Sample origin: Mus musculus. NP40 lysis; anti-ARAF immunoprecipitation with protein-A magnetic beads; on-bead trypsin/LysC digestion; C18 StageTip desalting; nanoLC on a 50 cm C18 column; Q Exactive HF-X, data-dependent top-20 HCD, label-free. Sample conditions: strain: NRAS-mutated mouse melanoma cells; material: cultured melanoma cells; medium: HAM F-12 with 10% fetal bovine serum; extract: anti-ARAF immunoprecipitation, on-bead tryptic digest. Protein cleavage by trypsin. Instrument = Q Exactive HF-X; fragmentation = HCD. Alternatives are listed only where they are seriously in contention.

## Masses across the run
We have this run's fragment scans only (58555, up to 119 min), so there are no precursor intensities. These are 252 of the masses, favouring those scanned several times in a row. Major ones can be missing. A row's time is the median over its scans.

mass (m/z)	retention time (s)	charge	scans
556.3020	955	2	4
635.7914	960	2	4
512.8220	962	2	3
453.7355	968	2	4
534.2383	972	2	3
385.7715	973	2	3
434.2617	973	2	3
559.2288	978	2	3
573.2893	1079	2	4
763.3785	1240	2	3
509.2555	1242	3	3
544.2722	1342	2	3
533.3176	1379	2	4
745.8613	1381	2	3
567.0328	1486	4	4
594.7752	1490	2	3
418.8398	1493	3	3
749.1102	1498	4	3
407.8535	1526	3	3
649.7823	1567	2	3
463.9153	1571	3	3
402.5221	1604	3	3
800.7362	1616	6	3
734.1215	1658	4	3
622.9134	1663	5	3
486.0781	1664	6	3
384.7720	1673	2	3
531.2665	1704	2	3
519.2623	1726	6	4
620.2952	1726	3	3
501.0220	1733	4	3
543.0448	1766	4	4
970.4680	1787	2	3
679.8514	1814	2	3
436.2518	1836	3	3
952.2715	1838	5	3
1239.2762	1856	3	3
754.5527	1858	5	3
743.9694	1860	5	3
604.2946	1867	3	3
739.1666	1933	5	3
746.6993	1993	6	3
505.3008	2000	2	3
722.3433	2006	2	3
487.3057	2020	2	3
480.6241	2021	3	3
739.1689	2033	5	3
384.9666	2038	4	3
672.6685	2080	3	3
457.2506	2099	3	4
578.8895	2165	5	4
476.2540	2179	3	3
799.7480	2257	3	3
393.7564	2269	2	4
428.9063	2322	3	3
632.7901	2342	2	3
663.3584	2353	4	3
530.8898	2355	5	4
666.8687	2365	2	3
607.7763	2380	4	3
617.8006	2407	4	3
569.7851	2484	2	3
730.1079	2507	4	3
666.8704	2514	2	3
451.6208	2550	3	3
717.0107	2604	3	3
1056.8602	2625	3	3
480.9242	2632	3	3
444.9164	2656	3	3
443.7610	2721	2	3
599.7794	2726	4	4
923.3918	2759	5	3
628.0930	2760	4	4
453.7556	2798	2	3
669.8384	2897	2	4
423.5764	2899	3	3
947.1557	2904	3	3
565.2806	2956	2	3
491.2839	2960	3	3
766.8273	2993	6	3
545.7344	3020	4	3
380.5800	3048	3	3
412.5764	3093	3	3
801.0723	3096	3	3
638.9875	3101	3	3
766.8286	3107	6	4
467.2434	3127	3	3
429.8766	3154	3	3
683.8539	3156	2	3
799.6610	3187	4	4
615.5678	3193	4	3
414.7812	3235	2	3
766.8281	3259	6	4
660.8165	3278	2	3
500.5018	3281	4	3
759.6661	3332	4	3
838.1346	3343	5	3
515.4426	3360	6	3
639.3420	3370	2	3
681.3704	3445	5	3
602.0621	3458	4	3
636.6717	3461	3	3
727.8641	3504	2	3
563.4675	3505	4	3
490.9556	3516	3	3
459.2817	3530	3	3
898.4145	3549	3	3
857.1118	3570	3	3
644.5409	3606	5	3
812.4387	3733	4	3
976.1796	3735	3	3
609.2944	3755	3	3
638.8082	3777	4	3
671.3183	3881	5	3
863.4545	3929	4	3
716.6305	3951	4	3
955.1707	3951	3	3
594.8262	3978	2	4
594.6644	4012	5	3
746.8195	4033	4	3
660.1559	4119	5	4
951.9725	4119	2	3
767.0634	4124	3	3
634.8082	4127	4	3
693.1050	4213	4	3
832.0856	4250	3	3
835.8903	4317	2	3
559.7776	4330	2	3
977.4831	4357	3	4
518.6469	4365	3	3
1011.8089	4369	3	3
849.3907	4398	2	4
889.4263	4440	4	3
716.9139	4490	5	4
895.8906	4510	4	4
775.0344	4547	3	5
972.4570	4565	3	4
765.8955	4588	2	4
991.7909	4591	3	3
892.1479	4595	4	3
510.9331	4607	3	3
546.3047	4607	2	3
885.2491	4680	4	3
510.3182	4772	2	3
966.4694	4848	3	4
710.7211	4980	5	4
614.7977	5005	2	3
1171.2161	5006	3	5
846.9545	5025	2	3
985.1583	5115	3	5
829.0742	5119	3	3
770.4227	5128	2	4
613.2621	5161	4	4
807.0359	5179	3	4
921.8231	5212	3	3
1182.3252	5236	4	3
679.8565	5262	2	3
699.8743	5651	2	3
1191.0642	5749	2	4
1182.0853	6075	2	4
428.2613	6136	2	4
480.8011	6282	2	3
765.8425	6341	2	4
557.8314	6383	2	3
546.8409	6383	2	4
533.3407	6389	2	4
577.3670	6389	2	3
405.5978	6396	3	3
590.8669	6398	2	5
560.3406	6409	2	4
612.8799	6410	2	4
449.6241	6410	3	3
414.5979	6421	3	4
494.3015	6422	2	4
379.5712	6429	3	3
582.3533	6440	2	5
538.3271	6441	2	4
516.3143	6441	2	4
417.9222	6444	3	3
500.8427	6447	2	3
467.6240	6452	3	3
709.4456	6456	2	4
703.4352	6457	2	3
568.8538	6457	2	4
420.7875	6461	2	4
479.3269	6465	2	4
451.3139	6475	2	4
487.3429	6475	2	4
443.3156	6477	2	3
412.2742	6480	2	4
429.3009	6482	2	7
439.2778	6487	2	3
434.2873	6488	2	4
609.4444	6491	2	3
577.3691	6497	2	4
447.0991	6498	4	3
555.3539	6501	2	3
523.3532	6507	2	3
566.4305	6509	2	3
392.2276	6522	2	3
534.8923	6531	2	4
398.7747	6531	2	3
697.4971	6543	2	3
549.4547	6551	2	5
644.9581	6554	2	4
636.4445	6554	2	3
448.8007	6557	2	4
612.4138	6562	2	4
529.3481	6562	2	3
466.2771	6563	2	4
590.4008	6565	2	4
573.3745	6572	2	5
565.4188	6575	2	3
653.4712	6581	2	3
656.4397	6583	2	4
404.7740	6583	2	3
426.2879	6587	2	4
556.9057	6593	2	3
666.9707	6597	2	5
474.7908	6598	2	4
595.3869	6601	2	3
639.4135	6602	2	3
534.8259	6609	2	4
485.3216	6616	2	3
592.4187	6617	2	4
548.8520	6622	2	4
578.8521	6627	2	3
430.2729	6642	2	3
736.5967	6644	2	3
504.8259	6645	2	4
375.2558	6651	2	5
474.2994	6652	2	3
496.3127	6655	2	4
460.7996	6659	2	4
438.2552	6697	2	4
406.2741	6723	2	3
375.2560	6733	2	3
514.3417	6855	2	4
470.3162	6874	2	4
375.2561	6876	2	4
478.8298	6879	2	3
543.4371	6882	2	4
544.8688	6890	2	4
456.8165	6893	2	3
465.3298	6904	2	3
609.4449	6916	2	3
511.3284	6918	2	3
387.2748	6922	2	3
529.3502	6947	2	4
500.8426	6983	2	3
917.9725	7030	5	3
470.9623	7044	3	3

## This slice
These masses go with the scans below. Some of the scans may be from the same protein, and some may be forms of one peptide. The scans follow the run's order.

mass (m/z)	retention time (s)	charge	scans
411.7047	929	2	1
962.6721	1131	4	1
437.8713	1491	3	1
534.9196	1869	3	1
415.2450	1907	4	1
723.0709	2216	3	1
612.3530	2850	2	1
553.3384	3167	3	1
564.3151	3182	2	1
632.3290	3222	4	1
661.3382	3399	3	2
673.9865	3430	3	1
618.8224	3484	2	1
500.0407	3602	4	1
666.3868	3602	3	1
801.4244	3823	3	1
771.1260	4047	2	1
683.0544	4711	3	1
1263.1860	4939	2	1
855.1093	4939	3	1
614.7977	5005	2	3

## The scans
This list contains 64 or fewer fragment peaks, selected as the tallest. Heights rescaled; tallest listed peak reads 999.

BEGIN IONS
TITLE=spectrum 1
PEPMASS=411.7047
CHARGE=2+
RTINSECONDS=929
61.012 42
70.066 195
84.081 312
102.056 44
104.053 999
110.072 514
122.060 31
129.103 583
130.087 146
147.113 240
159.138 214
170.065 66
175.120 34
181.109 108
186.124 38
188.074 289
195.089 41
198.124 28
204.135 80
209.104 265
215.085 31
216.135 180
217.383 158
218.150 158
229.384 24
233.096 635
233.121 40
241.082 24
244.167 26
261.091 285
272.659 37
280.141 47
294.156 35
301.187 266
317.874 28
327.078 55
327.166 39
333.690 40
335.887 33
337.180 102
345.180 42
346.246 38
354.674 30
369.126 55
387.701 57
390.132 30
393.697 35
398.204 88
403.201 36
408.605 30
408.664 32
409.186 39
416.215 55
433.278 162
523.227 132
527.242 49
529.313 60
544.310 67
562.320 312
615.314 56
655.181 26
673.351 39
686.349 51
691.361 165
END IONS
Candidate peptides:
- MEESKAK 99%
Marked peaks:
immonium M: 104.05
a2: 233.10
y1-H2O: 129.10
y5: 562.32
immonium K-NH3: 84.08
b2: 261.09
y1: 147.11
internal SK: 216.14
y6: 691.36
y4: 433.28
y2: 218.15
y1-NH3: 130.09
y6-H2O++: 337.18
y5-H2O: 544.31
internal ESKA: 416.22
immonium E: 102.06
internal ESK: 345.18
internal ESK-H2O: 327.17
y6-H2O: 673.35
y3: 346.25
y5-H2O++: 272.66
b3: 390.13
internal SK-H2O: 198.12

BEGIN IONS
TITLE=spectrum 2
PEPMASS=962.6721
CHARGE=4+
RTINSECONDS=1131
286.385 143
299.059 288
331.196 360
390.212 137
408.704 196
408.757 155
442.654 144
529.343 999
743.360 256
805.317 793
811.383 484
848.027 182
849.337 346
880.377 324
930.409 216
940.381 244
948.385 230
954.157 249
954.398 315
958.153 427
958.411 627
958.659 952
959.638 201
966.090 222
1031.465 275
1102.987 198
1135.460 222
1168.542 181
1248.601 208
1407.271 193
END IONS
Candidate peptides:
- ERDGGTSYSPQENSHNHSALHSSNSHSSNPSNNPSK 60%
Marked peaks:
parent-NH3++++ isotope: 958.66
parent-NH3++++: 958.41
parent-H2O++++: 958.15
y3: 331.20
b8-NH3: 849.34
b16++: 880.38
y10: 1031.47
y7: 743.36
b17-NH3++: 940.38
y35++++: 930.41
y11: 1168.54

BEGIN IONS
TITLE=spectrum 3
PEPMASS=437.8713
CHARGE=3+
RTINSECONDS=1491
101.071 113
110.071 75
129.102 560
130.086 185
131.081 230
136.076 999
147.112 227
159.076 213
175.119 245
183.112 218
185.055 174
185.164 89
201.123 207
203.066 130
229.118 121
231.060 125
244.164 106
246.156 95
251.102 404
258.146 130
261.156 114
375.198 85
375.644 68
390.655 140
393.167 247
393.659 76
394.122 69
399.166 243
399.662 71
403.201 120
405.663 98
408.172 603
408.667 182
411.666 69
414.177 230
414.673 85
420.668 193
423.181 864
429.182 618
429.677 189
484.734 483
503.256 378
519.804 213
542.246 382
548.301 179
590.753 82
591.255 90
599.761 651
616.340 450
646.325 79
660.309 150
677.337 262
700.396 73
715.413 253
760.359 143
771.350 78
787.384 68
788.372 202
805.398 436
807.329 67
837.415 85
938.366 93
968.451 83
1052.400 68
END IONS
Candidate peptides:
- LDDYQERMNK 99%
Marked peaks:
immonium Y: 136.08
y9++: 599.76
y1-H2O: 129.10
y7++: 484.73
y6: 805.40
y8++: 542.25
y5: 677.34
y2++: 131.08
y1: 147.11
a2: 201.12
y6-NH3: 788.37
y1-NH3: 130.09
y4: 548.30
y5-NH3: 660.31
b2: 229.12
y6++: 403.20
y2: 261.16
immonium Q: 101.07
y9-H2O++ isotope: 591.26
y7: 968.45
y9-H2O++: 590.75
internal DDY: 394.12
y6-H2O: 787.38

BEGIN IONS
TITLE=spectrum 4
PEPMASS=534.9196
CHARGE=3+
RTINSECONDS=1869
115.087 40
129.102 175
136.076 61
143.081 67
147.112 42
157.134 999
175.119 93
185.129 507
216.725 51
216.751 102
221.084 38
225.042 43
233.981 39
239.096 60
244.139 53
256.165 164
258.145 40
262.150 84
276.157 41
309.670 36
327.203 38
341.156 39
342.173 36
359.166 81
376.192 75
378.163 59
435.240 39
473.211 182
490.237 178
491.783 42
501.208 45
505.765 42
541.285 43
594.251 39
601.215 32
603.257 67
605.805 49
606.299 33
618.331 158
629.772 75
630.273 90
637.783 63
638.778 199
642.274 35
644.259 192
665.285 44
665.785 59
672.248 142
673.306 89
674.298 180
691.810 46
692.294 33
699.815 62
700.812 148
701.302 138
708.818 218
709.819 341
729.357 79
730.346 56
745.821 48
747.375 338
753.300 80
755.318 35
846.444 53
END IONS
Candidate peptides:
- ALAAAGYDVEKNNSR with an aluminium ion in place of three protons (+23.958 Da) (unlocalised) 90%
Marked peaks:
a2: 157.13
b2: 185.13
y13++: 709.82
y6: 747.38
y11++: 638.78
y4-NH3: 473.21
y12++: 674.30
y4: 490.24
b3: 256.17
b7: 618.33
y13-H2O++: 700.81
y13-NH3++: 701.30
y1: 175.12
y11-H2O++ isotope: 630.27
y2: 262.15
y3-NH3: 359.17
y6-H2O: 729.36
y11-H2O++: 629.77
y3: 376.19
internal AA: 143.08
y10++: 603.26
immonium Y: 136.08
y12-NH3++: 665.79
y6-NH3: 730.35
y7: 846.44
y2-H2O: 244.14
y12-H2O++: 665.29
internal EK: 258.15
internal AA-CO: 115.09
y10-H2O++: 594.25
b4: 327.20
y5++: 309.67

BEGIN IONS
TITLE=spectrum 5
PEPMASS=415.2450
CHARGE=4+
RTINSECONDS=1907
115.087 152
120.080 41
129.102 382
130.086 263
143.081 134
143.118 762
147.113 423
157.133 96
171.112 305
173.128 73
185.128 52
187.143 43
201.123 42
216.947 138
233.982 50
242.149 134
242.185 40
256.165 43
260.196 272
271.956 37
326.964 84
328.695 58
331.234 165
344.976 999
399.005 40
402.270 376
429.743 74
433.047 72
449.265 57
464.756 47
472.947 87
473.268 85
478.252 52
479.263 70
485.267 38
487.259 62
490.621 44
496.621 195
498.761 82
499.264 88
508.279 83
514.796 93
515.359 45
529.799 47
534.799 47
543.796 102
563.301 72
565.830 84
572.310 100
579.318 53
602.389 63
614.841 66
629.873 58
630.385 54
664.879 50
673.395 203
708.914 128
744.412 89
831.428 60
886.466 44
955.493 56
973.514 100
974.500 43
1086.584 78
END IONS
Candidate peptides:
- AVAASKERSGVSLAALK 99%
Marked peaks:
a2: 143.12
y1: 147.11
y1-H2O: 129.10
y4: 402.27
b2: 171.11
y2: 260.20
y1-NH3: 130.09
y13++: 673.40
y15+++: 496.62
y3: 331.23
internal AA-CO: 115.09
b3: 242.15
internal AA: 143.08
y14++: 708.91
b12++: 572.31
internal LA-CO: 157.13
y14+++: 472.95
y11++: 565.83
internal SL-CO: 173.13
b12-H2O++: 563.30
b10++: 479.26
y6: 602.39
y12++: 629.87
y13+++: 449.27
internal LA: 185.13
y13-NH3++: 664.88
y5: 515.36
internal LAA: 256.17
internal SL: 201.12
y2-H2O: 242.19

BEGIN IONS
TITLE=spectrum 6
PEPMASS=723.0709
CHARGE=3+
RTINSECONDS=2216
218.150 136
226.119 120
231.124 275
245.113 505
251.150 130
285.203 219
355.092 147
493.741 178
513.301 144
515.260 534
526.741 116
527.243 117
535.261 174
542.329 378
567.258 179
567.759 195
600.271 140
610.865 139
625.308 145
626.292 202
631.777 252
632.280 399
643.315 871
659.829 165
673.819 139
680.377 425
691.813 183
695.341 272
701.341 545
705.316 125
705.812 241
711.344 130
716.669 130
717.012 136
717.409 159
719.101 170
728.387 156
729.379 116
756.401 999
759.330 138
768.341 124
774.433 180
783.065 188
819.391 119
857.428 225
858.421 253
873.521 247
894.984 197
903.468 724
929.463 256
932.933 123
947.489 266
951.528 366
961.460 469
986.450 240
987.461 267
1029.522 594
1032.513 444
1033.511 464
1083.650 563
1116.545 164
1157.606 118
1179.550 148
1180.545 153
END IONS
Candidate peptides:
- KHLEINPDHPIVETLRQK 90%
Marked peaks:
y9: 1083.65
y17+++: 680.38
y9++: 542.33
y16++: 951.53
b8: 947.49
y7: 873.52
y15++: 894.98
y6: 774.43
parent-NH3+++: 717.41
y10++: 610.87
Likely interfering peptide: RKPMSQEEM[+15.9949]EFIQRGGPE (3+), giving y2 245.11, b2 285.20, y5 515.26, y6 643.32, b6 728.39, y7 756.40, b7 857.43, y8 903.47, y9 1032.51, y10 1179.55

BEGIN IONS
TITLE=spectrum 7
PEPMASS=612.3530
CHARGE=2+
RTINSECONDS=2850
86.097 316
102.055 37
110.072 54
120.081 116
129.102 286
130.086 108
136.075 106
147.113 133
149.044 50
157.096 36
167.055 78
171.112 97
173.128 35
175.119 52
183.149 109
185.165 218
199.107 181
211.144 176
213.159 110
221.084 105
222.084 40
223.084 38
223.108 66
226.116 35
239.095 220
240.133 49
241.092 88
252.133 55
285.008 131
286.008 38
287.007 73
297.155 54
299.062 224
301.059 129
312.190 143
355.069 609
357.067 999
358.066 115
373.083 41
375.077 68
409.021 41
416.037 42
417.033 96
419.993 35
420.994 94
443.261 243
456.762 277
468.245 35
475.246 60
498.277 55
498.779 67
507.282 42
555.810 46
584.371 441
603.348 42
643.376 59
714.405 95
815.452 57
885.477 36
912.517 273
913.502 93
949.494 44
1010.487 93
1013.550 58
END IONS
Candidate peptides:
- LPTPTASLPAQK 99%
Marked peaks:
immonium L/I: 86.10
y1-H2O: 129.10
y9++: 456.76
y9: 912.52
y4: 443.26
b2: 211.14
b3: 312.19
y1: 147.11
a2: 183.15
y1-NH3: 130.09
y7: 714.41
y10-NH3++: 498.78
y6: 643.38
y10: 1013.55
y8: 815.45
y10-H2O++: 498.28
internal PAQ: 297.16
y11++: 555.81
y10++: 507.28
parent-H2O++: 603.35
internal PTPTA: 468.25

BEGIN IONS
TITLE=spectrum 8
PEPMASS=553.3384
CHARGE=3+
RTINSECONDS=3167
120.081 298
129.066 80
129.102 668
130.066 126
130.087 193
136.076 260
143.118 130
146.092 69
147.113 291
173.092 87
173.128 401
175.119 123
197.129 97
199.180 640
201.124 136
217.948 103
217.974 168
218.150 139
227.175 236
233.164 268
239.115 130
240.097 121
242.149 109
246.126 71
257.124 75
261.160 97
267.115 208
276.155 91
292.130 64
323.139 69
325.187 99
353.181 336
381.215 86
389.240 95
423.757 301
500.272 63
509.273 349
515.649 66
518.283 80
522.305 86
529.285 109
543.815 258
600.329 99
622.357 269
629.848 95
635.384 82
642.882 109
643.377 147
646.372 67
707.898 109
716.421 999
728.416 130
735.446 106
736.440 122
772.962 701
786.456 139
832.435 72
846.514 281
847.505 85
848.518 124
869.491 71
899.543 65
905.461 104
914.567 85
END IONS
Candidate peptides:
- ILFLRQQIKELEK 99%
Marked peaks:
y11++: 716.42
y12++: 772.96
y1-H2O: 129.10
a2: 199.18
immonium F: 120.08
y1: 147.11
b2: 227.18
y1-NH3: 130.09
y2-NH3++: 130.07
y10++: 642.88
y11-NH3++: 707.90
y3: 389.24
y2: 276.16
b10++: 635.38
y4: 518.28
y5: 646.37
b7: 899.54
y4-H2O: 500.27

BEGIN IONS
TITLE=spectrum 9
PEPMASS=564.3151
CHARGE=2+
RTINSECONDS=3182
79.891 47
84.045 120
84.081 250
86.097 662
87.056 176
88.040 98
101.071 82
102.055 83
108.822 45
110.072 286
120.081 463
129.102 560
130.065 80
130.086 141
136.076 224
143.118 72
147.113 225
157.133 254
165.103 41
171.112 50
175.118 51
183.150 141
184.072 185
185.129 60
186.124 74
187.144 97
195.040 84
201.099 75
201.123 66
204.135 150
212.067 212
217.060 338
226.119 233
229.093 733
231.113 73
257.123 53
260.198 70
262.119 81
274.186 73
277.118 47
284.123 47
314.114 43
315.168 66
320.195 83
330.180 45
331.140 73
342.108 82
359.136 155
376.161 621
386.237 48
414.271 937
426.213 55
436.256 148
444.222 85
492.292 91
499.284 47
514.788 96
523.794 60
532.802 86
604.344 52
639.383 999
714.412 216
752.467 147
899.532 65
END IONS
Candidate peptides:
- NNFIPQPIGK 99%
Marked peaks:
y6: 639.38
y4: 414.27
b2: 229.09
immonium L/I: 86.10
b3: 376.16
y1-H2O: 129.10
immonium F: 120.08
immonium K-NH3: 84.08
internal PQ: 226.12
y1: 147.11
b2-NH3: 212.07
a1: 87.06
b3-NH3: 359.14
y2: 204.14
internal IPQP: 436.26
y7: 752.47
y1-NH3: 130.09
immonium Q-NH3: 84.05
y6++: 320.20
immonium Q: 101.07
internal NF: 262.12
a2: 201.10
y2-H2O: 186.12
internal IG-CO: 143.12
y8: 899.53
internal IG: 171.11

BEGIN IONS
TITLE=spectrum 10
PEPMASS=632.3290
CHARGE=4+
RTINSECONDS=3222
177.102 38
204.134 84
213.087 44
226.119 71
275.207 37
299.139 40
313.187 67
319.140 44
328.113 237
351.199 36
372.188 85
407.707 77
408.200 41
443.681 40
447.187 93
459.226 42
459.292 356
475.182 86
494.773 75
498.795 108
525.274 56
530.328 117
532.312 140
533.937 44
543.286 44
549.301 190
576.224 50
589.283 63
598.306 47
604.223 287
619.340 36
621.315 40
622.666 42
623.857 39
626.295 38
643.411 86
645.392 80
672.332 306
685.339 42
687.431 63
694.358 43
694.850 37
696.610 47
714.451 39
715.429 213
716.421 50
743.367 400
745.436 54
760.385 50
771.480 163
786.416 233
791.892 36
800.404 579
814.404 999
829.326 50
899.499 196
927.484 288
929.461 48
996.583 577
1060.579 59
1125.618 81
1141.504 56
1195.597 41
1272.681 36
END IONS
Candidate peptides:
- RVGETEAALPDDFEPQGALAPSKK 99%
Marked peaks:
b8: 814.40
y15++: 800.40
y10: 996.58
b7: 743.37
y4: 459.29
b6: 672.33
b9: 927.48
internal PDDFE: 604.22
internal PDD: 328.11
a9: 899.50
y8: 771.48
y5: 530.33
y10++: 498.80
y6: 643.41
internal PDDF: 475.18
b7++: 372.19
y11: 1125.62
b8++: 407.71
internal PQ: 226.12
internal PSK: 313.19
b5-H2O: 525.27
internal PD: 213.09
b5: 543.29
y15+++: 533.94
y13++: 694.36
y7: 714.45
y2: 275.21
y15-NH3++: 791.89
y12: 1272.68

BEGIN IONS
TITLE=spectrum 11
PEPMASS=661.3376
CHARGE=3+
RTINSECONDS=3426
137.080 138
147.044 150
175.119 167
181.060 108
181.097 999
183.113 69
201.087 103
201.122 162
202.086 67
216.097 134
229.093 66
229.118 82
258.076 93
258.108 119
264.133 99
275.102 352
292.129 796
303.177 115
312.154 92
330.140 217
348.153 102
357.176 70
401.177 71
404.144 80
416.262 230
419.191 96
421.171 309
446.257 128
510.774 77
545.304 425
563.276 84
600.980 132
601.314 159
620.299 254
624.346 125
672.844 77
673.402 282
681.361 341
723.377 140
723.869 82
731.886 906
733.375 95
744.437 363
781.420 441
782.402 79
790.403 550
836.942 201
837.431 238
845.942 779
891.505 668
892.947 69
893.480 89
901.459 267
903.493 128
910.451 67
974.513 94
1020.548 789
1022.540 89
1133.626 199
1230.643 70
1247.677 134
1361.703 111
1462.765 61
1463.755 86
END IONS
Candidate peptides:
- YQEVTNNLEFAKELQR 99%
Marked peaks:
y12++: 731.89
b2: 292.13
y8: 1020.55
y14++: 845.94
y7: 891.51
y13++: 781.42
y4: 545.30
y6: 744.44
b2-NH3: 275.10
y11++: 681.36
b3: 421.17
y5: 673.40
y15-NH3++: 901.46
y14-NH3++: 837.43
y3: 416.26
internal TNN: 330.14
y14-H2O++: 836.94
y9: 1133.63
y1: 175.12
internal VT: 201.12
y12-NH3++: 723.38
y10: 1247.68
internal TN: 216.10
y7++: 446.26
y10++: 624.35
internal QE: 258.11
y2: 303.18
a2: 264.13
internal EV: 229.12
b3-NH3: 404.14
y8++: 510.77
y11-NH3++: 672.84
internal QEV: 357.18
y10-NH3: 1230.64
internal VT-H2O: 183.11
internal NN: 229.09
y12: 1462.77
Likely interfering peptide: EAFAIGLGGGSASGK (2+), giving b2 201.09, b3 348.15, b4 419.19, y7 563.28, y8 620.30, y10 790.40, y11 903.49

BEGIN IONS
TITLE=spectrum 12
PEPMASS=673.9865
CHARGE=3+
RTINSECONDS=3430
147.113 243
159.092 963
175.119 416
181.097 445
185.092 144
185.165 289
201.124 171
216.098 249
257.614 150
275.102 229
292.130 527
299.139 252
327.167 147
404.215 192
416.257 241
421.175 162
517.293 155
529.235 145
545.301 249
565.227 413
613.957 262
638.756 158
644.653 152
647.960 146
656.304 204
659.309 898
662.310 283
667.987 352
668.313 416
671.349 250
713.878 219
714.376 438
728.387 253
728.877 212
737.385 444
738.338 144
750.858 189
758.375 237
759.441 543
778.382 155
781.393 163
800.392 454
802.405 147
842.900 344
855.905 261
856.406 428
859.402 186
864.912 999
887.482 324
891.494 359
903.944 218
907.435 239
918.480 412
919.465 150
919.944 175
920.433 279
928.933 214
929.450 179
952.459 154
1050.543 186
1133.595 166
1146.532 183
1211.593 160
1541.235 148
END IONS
Compared with scan 11, the neutral mass is about 37.95 Da heavier. Recurring here: scan 11's b2, b3, y1, y3, y4 and y7. Shifted by that mass, divided by the ion's charge: that scan's y12++ to 750.86, y13++ to 800.39, y14++ to 864.91.
Candidate peptides:
- YQEVTNNLEFAKELQR plus a calcium ion in place of two protons (+37.947 Da), site not determined 90%
Marked peaks:
y14++: 864.91
b2: 292.13
y13++: 800.39
y14-NH3++: 856.41
y1: 175.12
parent-NH3+++: 668.31
y7: 891.49
parent-H2O+++: 667.99
y15-NH3++: 920.43
y14-H2O++: 855.91
y4: 545.30
y3: 416.26
b2-NH3: 275.10
y15++: 928.93
y12++: 750.86
b14++: 859.40
y15-H2O++: 919.94
b3: 421.18
b12++: 738.34

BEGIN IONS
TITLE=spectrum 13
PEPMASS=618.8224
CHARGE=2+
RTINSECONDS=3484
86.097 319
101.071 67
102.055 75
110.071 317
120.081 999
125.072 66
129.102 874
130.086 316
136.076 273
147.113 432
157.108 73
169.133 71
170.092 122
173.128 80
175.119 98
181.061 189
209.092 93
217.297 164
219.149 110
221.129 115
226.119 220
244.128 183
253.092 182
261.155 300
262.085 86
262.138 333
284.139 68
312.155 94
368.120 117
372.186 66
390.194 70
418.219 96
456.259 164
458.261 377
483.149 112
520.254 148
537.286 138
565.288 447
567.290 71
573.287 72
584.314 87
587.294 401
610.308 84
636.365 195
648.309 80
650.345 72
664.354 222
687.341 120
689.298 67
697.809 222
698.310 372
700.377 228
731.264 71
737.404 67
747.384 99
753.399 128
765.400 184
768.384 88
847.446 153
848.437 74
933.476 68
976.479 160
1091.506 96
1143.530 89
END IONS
Candidate peptides:
- RAPFDLFENK 99%
Marked peaks:
immonium F: 120.08
y1-H2O: 129.10
y1: 147.11
b5: 587.29
immonium L/I: 86.10
y1-NH3: 130.09
y2: 261.16
b6: 700.38
y2-NH3: 244.13
b8: 976.48
b7: 847.45
parent-NH3++: 610.31
immonium E: 102.06
y5: 650.35
y3: 390.19
y3-H2O: 372.19

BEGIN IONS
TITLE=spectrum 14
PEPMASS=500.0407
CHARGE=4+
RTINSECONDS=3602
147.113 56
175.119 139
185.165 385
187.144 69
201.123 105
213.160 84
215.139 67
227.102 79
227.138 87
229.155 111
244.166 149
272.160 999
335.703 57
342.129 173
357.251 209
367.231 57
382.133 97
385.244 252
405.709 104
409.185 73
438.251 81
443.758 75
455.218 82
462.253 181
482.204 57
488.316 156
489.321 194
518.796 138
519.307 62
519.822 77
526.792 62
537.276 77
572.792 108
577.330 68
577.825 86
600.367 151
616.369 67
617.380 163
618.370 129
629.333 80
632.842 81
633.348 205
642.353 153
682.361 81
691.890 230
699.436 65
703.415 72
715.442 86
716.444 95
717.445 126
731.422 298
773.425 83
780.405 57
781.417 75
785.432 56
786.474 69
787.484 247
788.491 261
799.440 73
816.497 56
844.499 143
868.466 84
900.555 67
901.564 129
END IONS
Candidate peptides:
- IGARVYALPEDLVEVKPK 90%
Marked peaks:
b7: 731.42
y5: 600.37
y2: 244.17
b8: 844.50
y2-NH3: 227.14
y10++: 577.33
y6: 699.44
b10-H2O++: 526.79
y1: 147.11

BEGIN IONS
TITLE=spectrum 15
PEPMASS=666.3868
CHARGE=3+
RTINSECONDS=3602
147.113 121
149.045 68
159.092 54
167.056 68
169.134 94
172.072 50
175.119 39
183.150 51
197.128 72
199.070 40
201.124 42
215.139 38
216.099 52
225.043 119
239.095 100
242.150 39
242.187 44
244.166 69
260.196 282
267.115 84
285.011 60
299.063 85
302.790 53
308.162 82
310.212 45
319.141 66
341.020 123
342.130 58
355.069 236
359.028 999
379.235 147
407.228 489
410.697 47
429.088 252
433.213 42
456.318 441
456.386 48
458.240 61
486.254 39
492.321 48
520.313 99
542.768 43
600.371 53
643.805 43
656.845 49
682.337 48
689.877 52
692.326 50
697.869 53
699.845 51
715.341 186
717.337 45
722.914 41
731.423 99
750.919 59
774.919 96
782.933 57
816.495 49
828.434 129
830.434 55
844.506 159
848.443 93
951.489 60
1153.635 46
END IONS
Same neutral mass as scan 14, in a different charge state and at about the same time. Recurring here: that scan's b7, b8, y1, y2 and y5.
Candidate peptides:
- IGARVYALPEDLVEVKPK 90%
Marked peaks:
b8: 844.51
y1: 147.11
b7: 731.42
y2: 244.17
y13++: 750.92
y5: 600.37
b3: 242.15

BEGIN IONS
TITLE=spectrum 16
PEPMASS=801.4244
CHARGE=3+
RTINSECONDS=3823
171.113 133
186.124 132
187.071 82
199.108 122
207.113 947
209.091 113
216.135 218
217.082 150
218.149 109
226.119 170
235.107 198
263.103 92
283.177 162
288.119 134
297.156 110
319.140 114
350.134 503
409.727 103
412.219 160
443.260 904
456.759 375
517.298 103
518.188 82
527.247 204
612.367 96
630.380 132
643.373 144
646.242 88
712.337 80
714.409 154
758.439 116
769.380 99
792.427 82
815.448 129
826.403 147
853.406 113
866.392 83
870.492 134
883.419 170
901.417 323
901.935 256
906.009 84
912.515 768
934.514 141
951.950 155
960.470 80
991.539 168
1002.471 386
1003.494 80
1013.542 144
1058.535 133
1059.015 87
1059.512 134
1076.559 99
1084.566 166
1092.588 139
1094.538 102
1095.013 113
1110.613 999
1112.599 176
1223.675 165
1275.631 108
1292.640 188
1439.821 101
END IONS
Against scan 7, the neutral mass is about 1178.56 Da heavier. Shared peaks include scan 7's y4, y6, y7, y8, y9, y9++ and y10.
Candidate peptides:
- SFDANGASTLSKLPTPTASLPAQK 99%
Marked peaks:
y11: 1110.61
a2: 207.11
y4: 443.26
y9: 912.52
b3: 350.13
y9++: 456.76
internal SK: 216.14
b2: 235.11
b13: 1292.64
y20++: 991.54
y22++: 1084.57
y12: 1223.68
y7: 714.41
y10: 1013.54
y6: 643.37
y19++: 934.51
y11-H2O: 1092.59
y17++: 870.49
y8: 815.45
internal PAQ: 297.16
b13-NH3: 1275.63
b7-NH3: 646.24
y18++: 906.01
internal DA: 187.07
b5-NH3: 518.19

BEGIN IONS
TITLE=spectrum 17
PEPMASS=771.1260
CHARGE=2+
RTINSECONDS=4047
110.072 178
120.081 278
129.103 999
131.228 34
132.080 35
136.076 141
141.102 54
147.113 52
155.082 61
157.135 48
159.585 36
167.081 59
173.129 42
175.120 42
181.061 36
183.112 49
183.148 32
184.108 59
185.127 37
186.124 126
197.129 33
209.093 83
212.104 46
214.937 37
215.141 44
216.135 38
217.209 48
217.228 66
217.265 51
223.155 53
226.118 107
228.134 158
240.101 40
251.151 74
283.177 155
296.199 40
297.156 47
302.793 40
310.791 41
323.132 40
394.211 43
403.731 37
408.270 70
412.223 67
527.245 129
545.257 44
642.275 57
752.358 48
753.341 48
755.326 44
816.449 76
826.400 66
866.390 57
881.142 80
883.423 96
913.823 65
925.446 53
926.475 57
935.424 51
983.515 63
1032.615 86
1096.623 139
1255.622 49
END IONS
Candidate peptides: no confident match

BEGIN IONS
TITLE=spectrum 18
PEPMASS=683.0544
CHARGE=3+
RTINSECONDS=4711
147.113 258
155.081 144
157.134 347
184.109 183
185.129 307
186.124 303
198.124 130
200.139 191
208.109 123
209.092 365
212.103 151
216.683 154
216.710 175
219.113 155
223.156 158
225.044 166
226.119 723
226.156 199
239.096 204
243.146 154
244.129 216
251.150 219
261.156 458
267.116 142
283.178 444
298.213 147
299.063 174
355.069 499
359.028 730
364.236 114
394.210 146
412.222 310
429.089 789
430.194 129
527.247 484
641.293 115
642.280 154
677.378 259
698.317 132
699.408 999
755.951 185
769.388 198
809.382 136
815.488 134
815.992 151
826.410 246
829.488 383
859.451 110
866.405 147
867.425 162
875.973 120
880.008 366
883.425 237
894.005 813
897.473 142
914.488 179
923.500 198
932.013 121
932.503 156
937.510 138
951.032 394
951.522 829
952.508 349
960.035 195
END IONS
Candidate peptides:
- ALLFIPRRAPFDLFENK 90%
Marked peaks:
b12++: 699.41
b15++: 894.01
y2: 261.16
b16++: 951.03
b14++: 829.49
a2: 157.13
b2: 185.13
parent-NH3+++: 677.38
y1: 147.11
y2-NH3: 244.13
y15-NH3++: 923.50
b13++: 755.95
y2-H2O: 243.15
b3: 298.21
y15++: 932.01

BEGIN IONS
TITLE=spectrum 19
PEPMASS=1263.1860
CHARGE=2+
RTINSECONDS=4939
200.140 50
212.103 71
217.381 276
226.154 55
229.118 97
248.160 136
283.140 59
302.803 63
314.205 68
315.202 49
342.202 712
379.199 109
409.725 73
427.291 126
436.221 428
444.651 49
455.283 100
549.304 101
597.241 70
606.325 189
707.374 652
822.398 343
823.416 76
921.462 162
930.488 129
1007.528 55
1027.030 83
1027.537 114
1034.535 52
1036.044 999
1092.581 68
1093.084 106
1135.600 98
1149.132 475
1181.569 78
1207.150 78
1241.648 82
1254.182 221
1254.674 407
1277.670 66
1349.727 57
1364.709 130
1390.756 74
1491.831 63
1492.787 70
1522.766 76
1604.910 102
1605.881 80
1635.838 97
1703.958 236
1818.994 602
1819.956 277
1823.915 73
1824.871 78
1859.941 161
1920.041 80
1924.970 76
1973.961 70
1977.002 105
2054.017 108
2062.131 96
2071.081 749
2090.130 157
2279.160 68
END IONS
Candidate peptides:
- IDIIPNPQERTLTLVDTGIGMTK 99%
Marked peaks:
y19++: 1036.04
y19: 2071.08
b3: 342.20
y7: 707.37
b16: 1818.99
y21++: 1149.13
y4: 436.22
parent-NH3++: 1254.67
y8: 822.40
b15: 1703.96
parent-H2O++: 1254.18
y6: 606.33
y9: 921.46
b19: 2090.13
y2: 248.16
y17++: 930.49
a4: 427.29
y19-NH3++: 1027.54
y3: 379.20
y20++ isotope: 1093.08
b14: 1604.91
y5: 549.30
b4: 455.28
y11: 1135.60
b2: 229.12
y19-H2O++: 1027.03
b17: 1920.04
b12: 1390.76
internal PN: 212.10
y20++: 1092.58
a3: 314.21
b11: 1277.67
b13: 1491.83
y13: 1349.73
y10: 1034.54

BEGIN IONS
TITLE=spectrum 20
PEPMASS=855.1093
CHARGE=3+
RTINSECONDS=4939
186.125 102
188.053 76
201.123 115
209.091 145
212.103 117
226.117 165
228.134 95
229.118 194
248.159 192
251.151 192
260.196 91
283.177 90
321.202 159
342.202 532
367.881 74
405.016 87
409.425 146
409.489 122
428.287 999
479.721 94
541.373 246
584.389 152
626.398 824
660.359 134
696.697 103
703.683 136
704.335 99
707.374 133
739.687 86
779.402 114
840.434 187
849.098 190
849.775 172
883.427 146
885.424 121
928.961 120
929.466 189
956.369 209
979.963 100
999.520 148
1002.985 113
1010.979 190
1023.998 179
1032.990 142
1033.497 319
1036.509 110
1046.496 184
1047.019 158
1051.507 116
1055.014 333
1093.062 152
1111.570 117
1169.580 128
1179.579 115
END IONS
Candidate peptides:
- IDIIPNPQERTLTLVDTGIGMTK plus a calcium ion in place of two protons (+37.947 Da), site not determined 40%
Marked peaks:
b3: 342.20
y19++: 1055.01
b2: 229.12
y2: 248.16
parent-H2O+++: 849.10
b16++ isotope: 929.47
y19-NH3++: 1046.50
b20++: 1093.06
y7: 707.37
b16++: 928.96
y20++: 1111.57
a2: 201.12
internal GIG: 228.13

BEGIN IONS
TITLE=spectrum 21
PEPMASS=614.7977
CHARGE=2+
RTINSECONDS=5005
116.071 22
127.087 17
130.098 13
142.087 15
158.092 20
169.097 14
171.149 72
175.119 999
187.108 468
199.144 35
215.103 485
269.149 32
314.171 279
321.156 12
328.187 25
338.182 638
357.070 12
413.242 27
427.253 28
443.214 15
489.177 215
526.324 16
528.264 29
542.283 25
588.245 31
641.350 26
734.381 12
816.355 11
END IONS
Candidate peptides: not identified

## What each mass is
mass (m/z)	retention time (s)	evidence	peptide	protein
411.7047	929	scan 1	MEESKAK	Hsp90ab1
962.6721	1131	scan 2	ERDGGTSYSPQENSHNHSALHSSNSHSSNPSNNPSK (uncertain)	Wac, if the peptide is right
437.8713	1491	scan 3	LDDYQERMNK	Caprin1
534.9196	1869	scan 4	ALAAAGYDVEKNNSR with an aluminium ion in place of three protons (+23.958 Da) (unlocalised)	H1-2 (or a close relative)
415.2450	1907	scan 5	AVAASKERSGVSLAALK	H1-2 (or a close relative)
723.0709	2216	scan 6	KHLEINPDHPIVETLRQK	Hsp90ab1
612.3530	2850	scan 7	LPTPTASLPAQK	Wac
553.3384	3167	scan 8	ILFLRQQIKELEK	Wac
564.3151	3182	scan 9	NNFIPQPIGK	Ubr5
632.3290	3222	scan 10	RVGETEAALPDDFEPQGALAPSKK	Polr1g
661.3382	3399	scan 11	YQEVTNNLEFAKELQR	Caprin1
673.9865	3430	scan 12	YQEVTNNLEFAKELQR + a calcium ion in place of two protons (+37.947 Da) (site open)	Caprin1
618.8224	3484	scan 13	RAPFDLFENK	Hsp90ab1
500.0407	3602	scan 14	IGARVYALPEDLVEVKPK	Pls3
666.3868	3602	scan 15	IGARVYALPEDLVEVKPK	Pls3
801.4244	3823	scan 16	SFDANGASTLSKLPTPTASLPAQK	Wac
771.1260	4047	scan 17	unlabelled	-
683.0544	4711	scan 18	ALLFIPRRAPFDLFENK	Hsp90ab1
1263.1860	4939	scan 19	IDIIPNPQERTLTLVDTGIGMTK	Hsp90ab1
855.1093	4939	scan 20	IDIIPNPQERTLTLVDTGIGMTK with a calcium ion in place of two protons (+37.947 Da); the site is not settled (only a guess)	Hsp90ab1, if the peptide is right
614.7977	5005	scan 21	unlabelled	-

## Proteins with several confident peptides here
- Scans 1, 6, 13, 18 and 19: 5 peptides of Heat shock protein HSP 90-beta (Hsp90ab1, P11499). These scans cover residues 73-95, 331-347, 553-559 and 624-641 of its 724 residues. Scan 20 may belong here too.
- Scans 3, 11 and 12: 2 peptides of Caprin-1 (Caprin1, Q60865). These scans cover residues 73-82 and 97-112 of its 707 residues.
- Scans 4 and 5: 2 peptides of Histone H1.2 (H1-2, P15864). These scans cover residues 47-63 and 65-79 of its 212 residues. Each could also come from a close relative.
- Scans 7, 8 and 16: 3 peptides of WW domain-containing adapter protein with coiled-coil (Wac, Q924H7). These scans cover residues 279-302 and 625-637 of its 646 residues. Scan 2 may belong here too.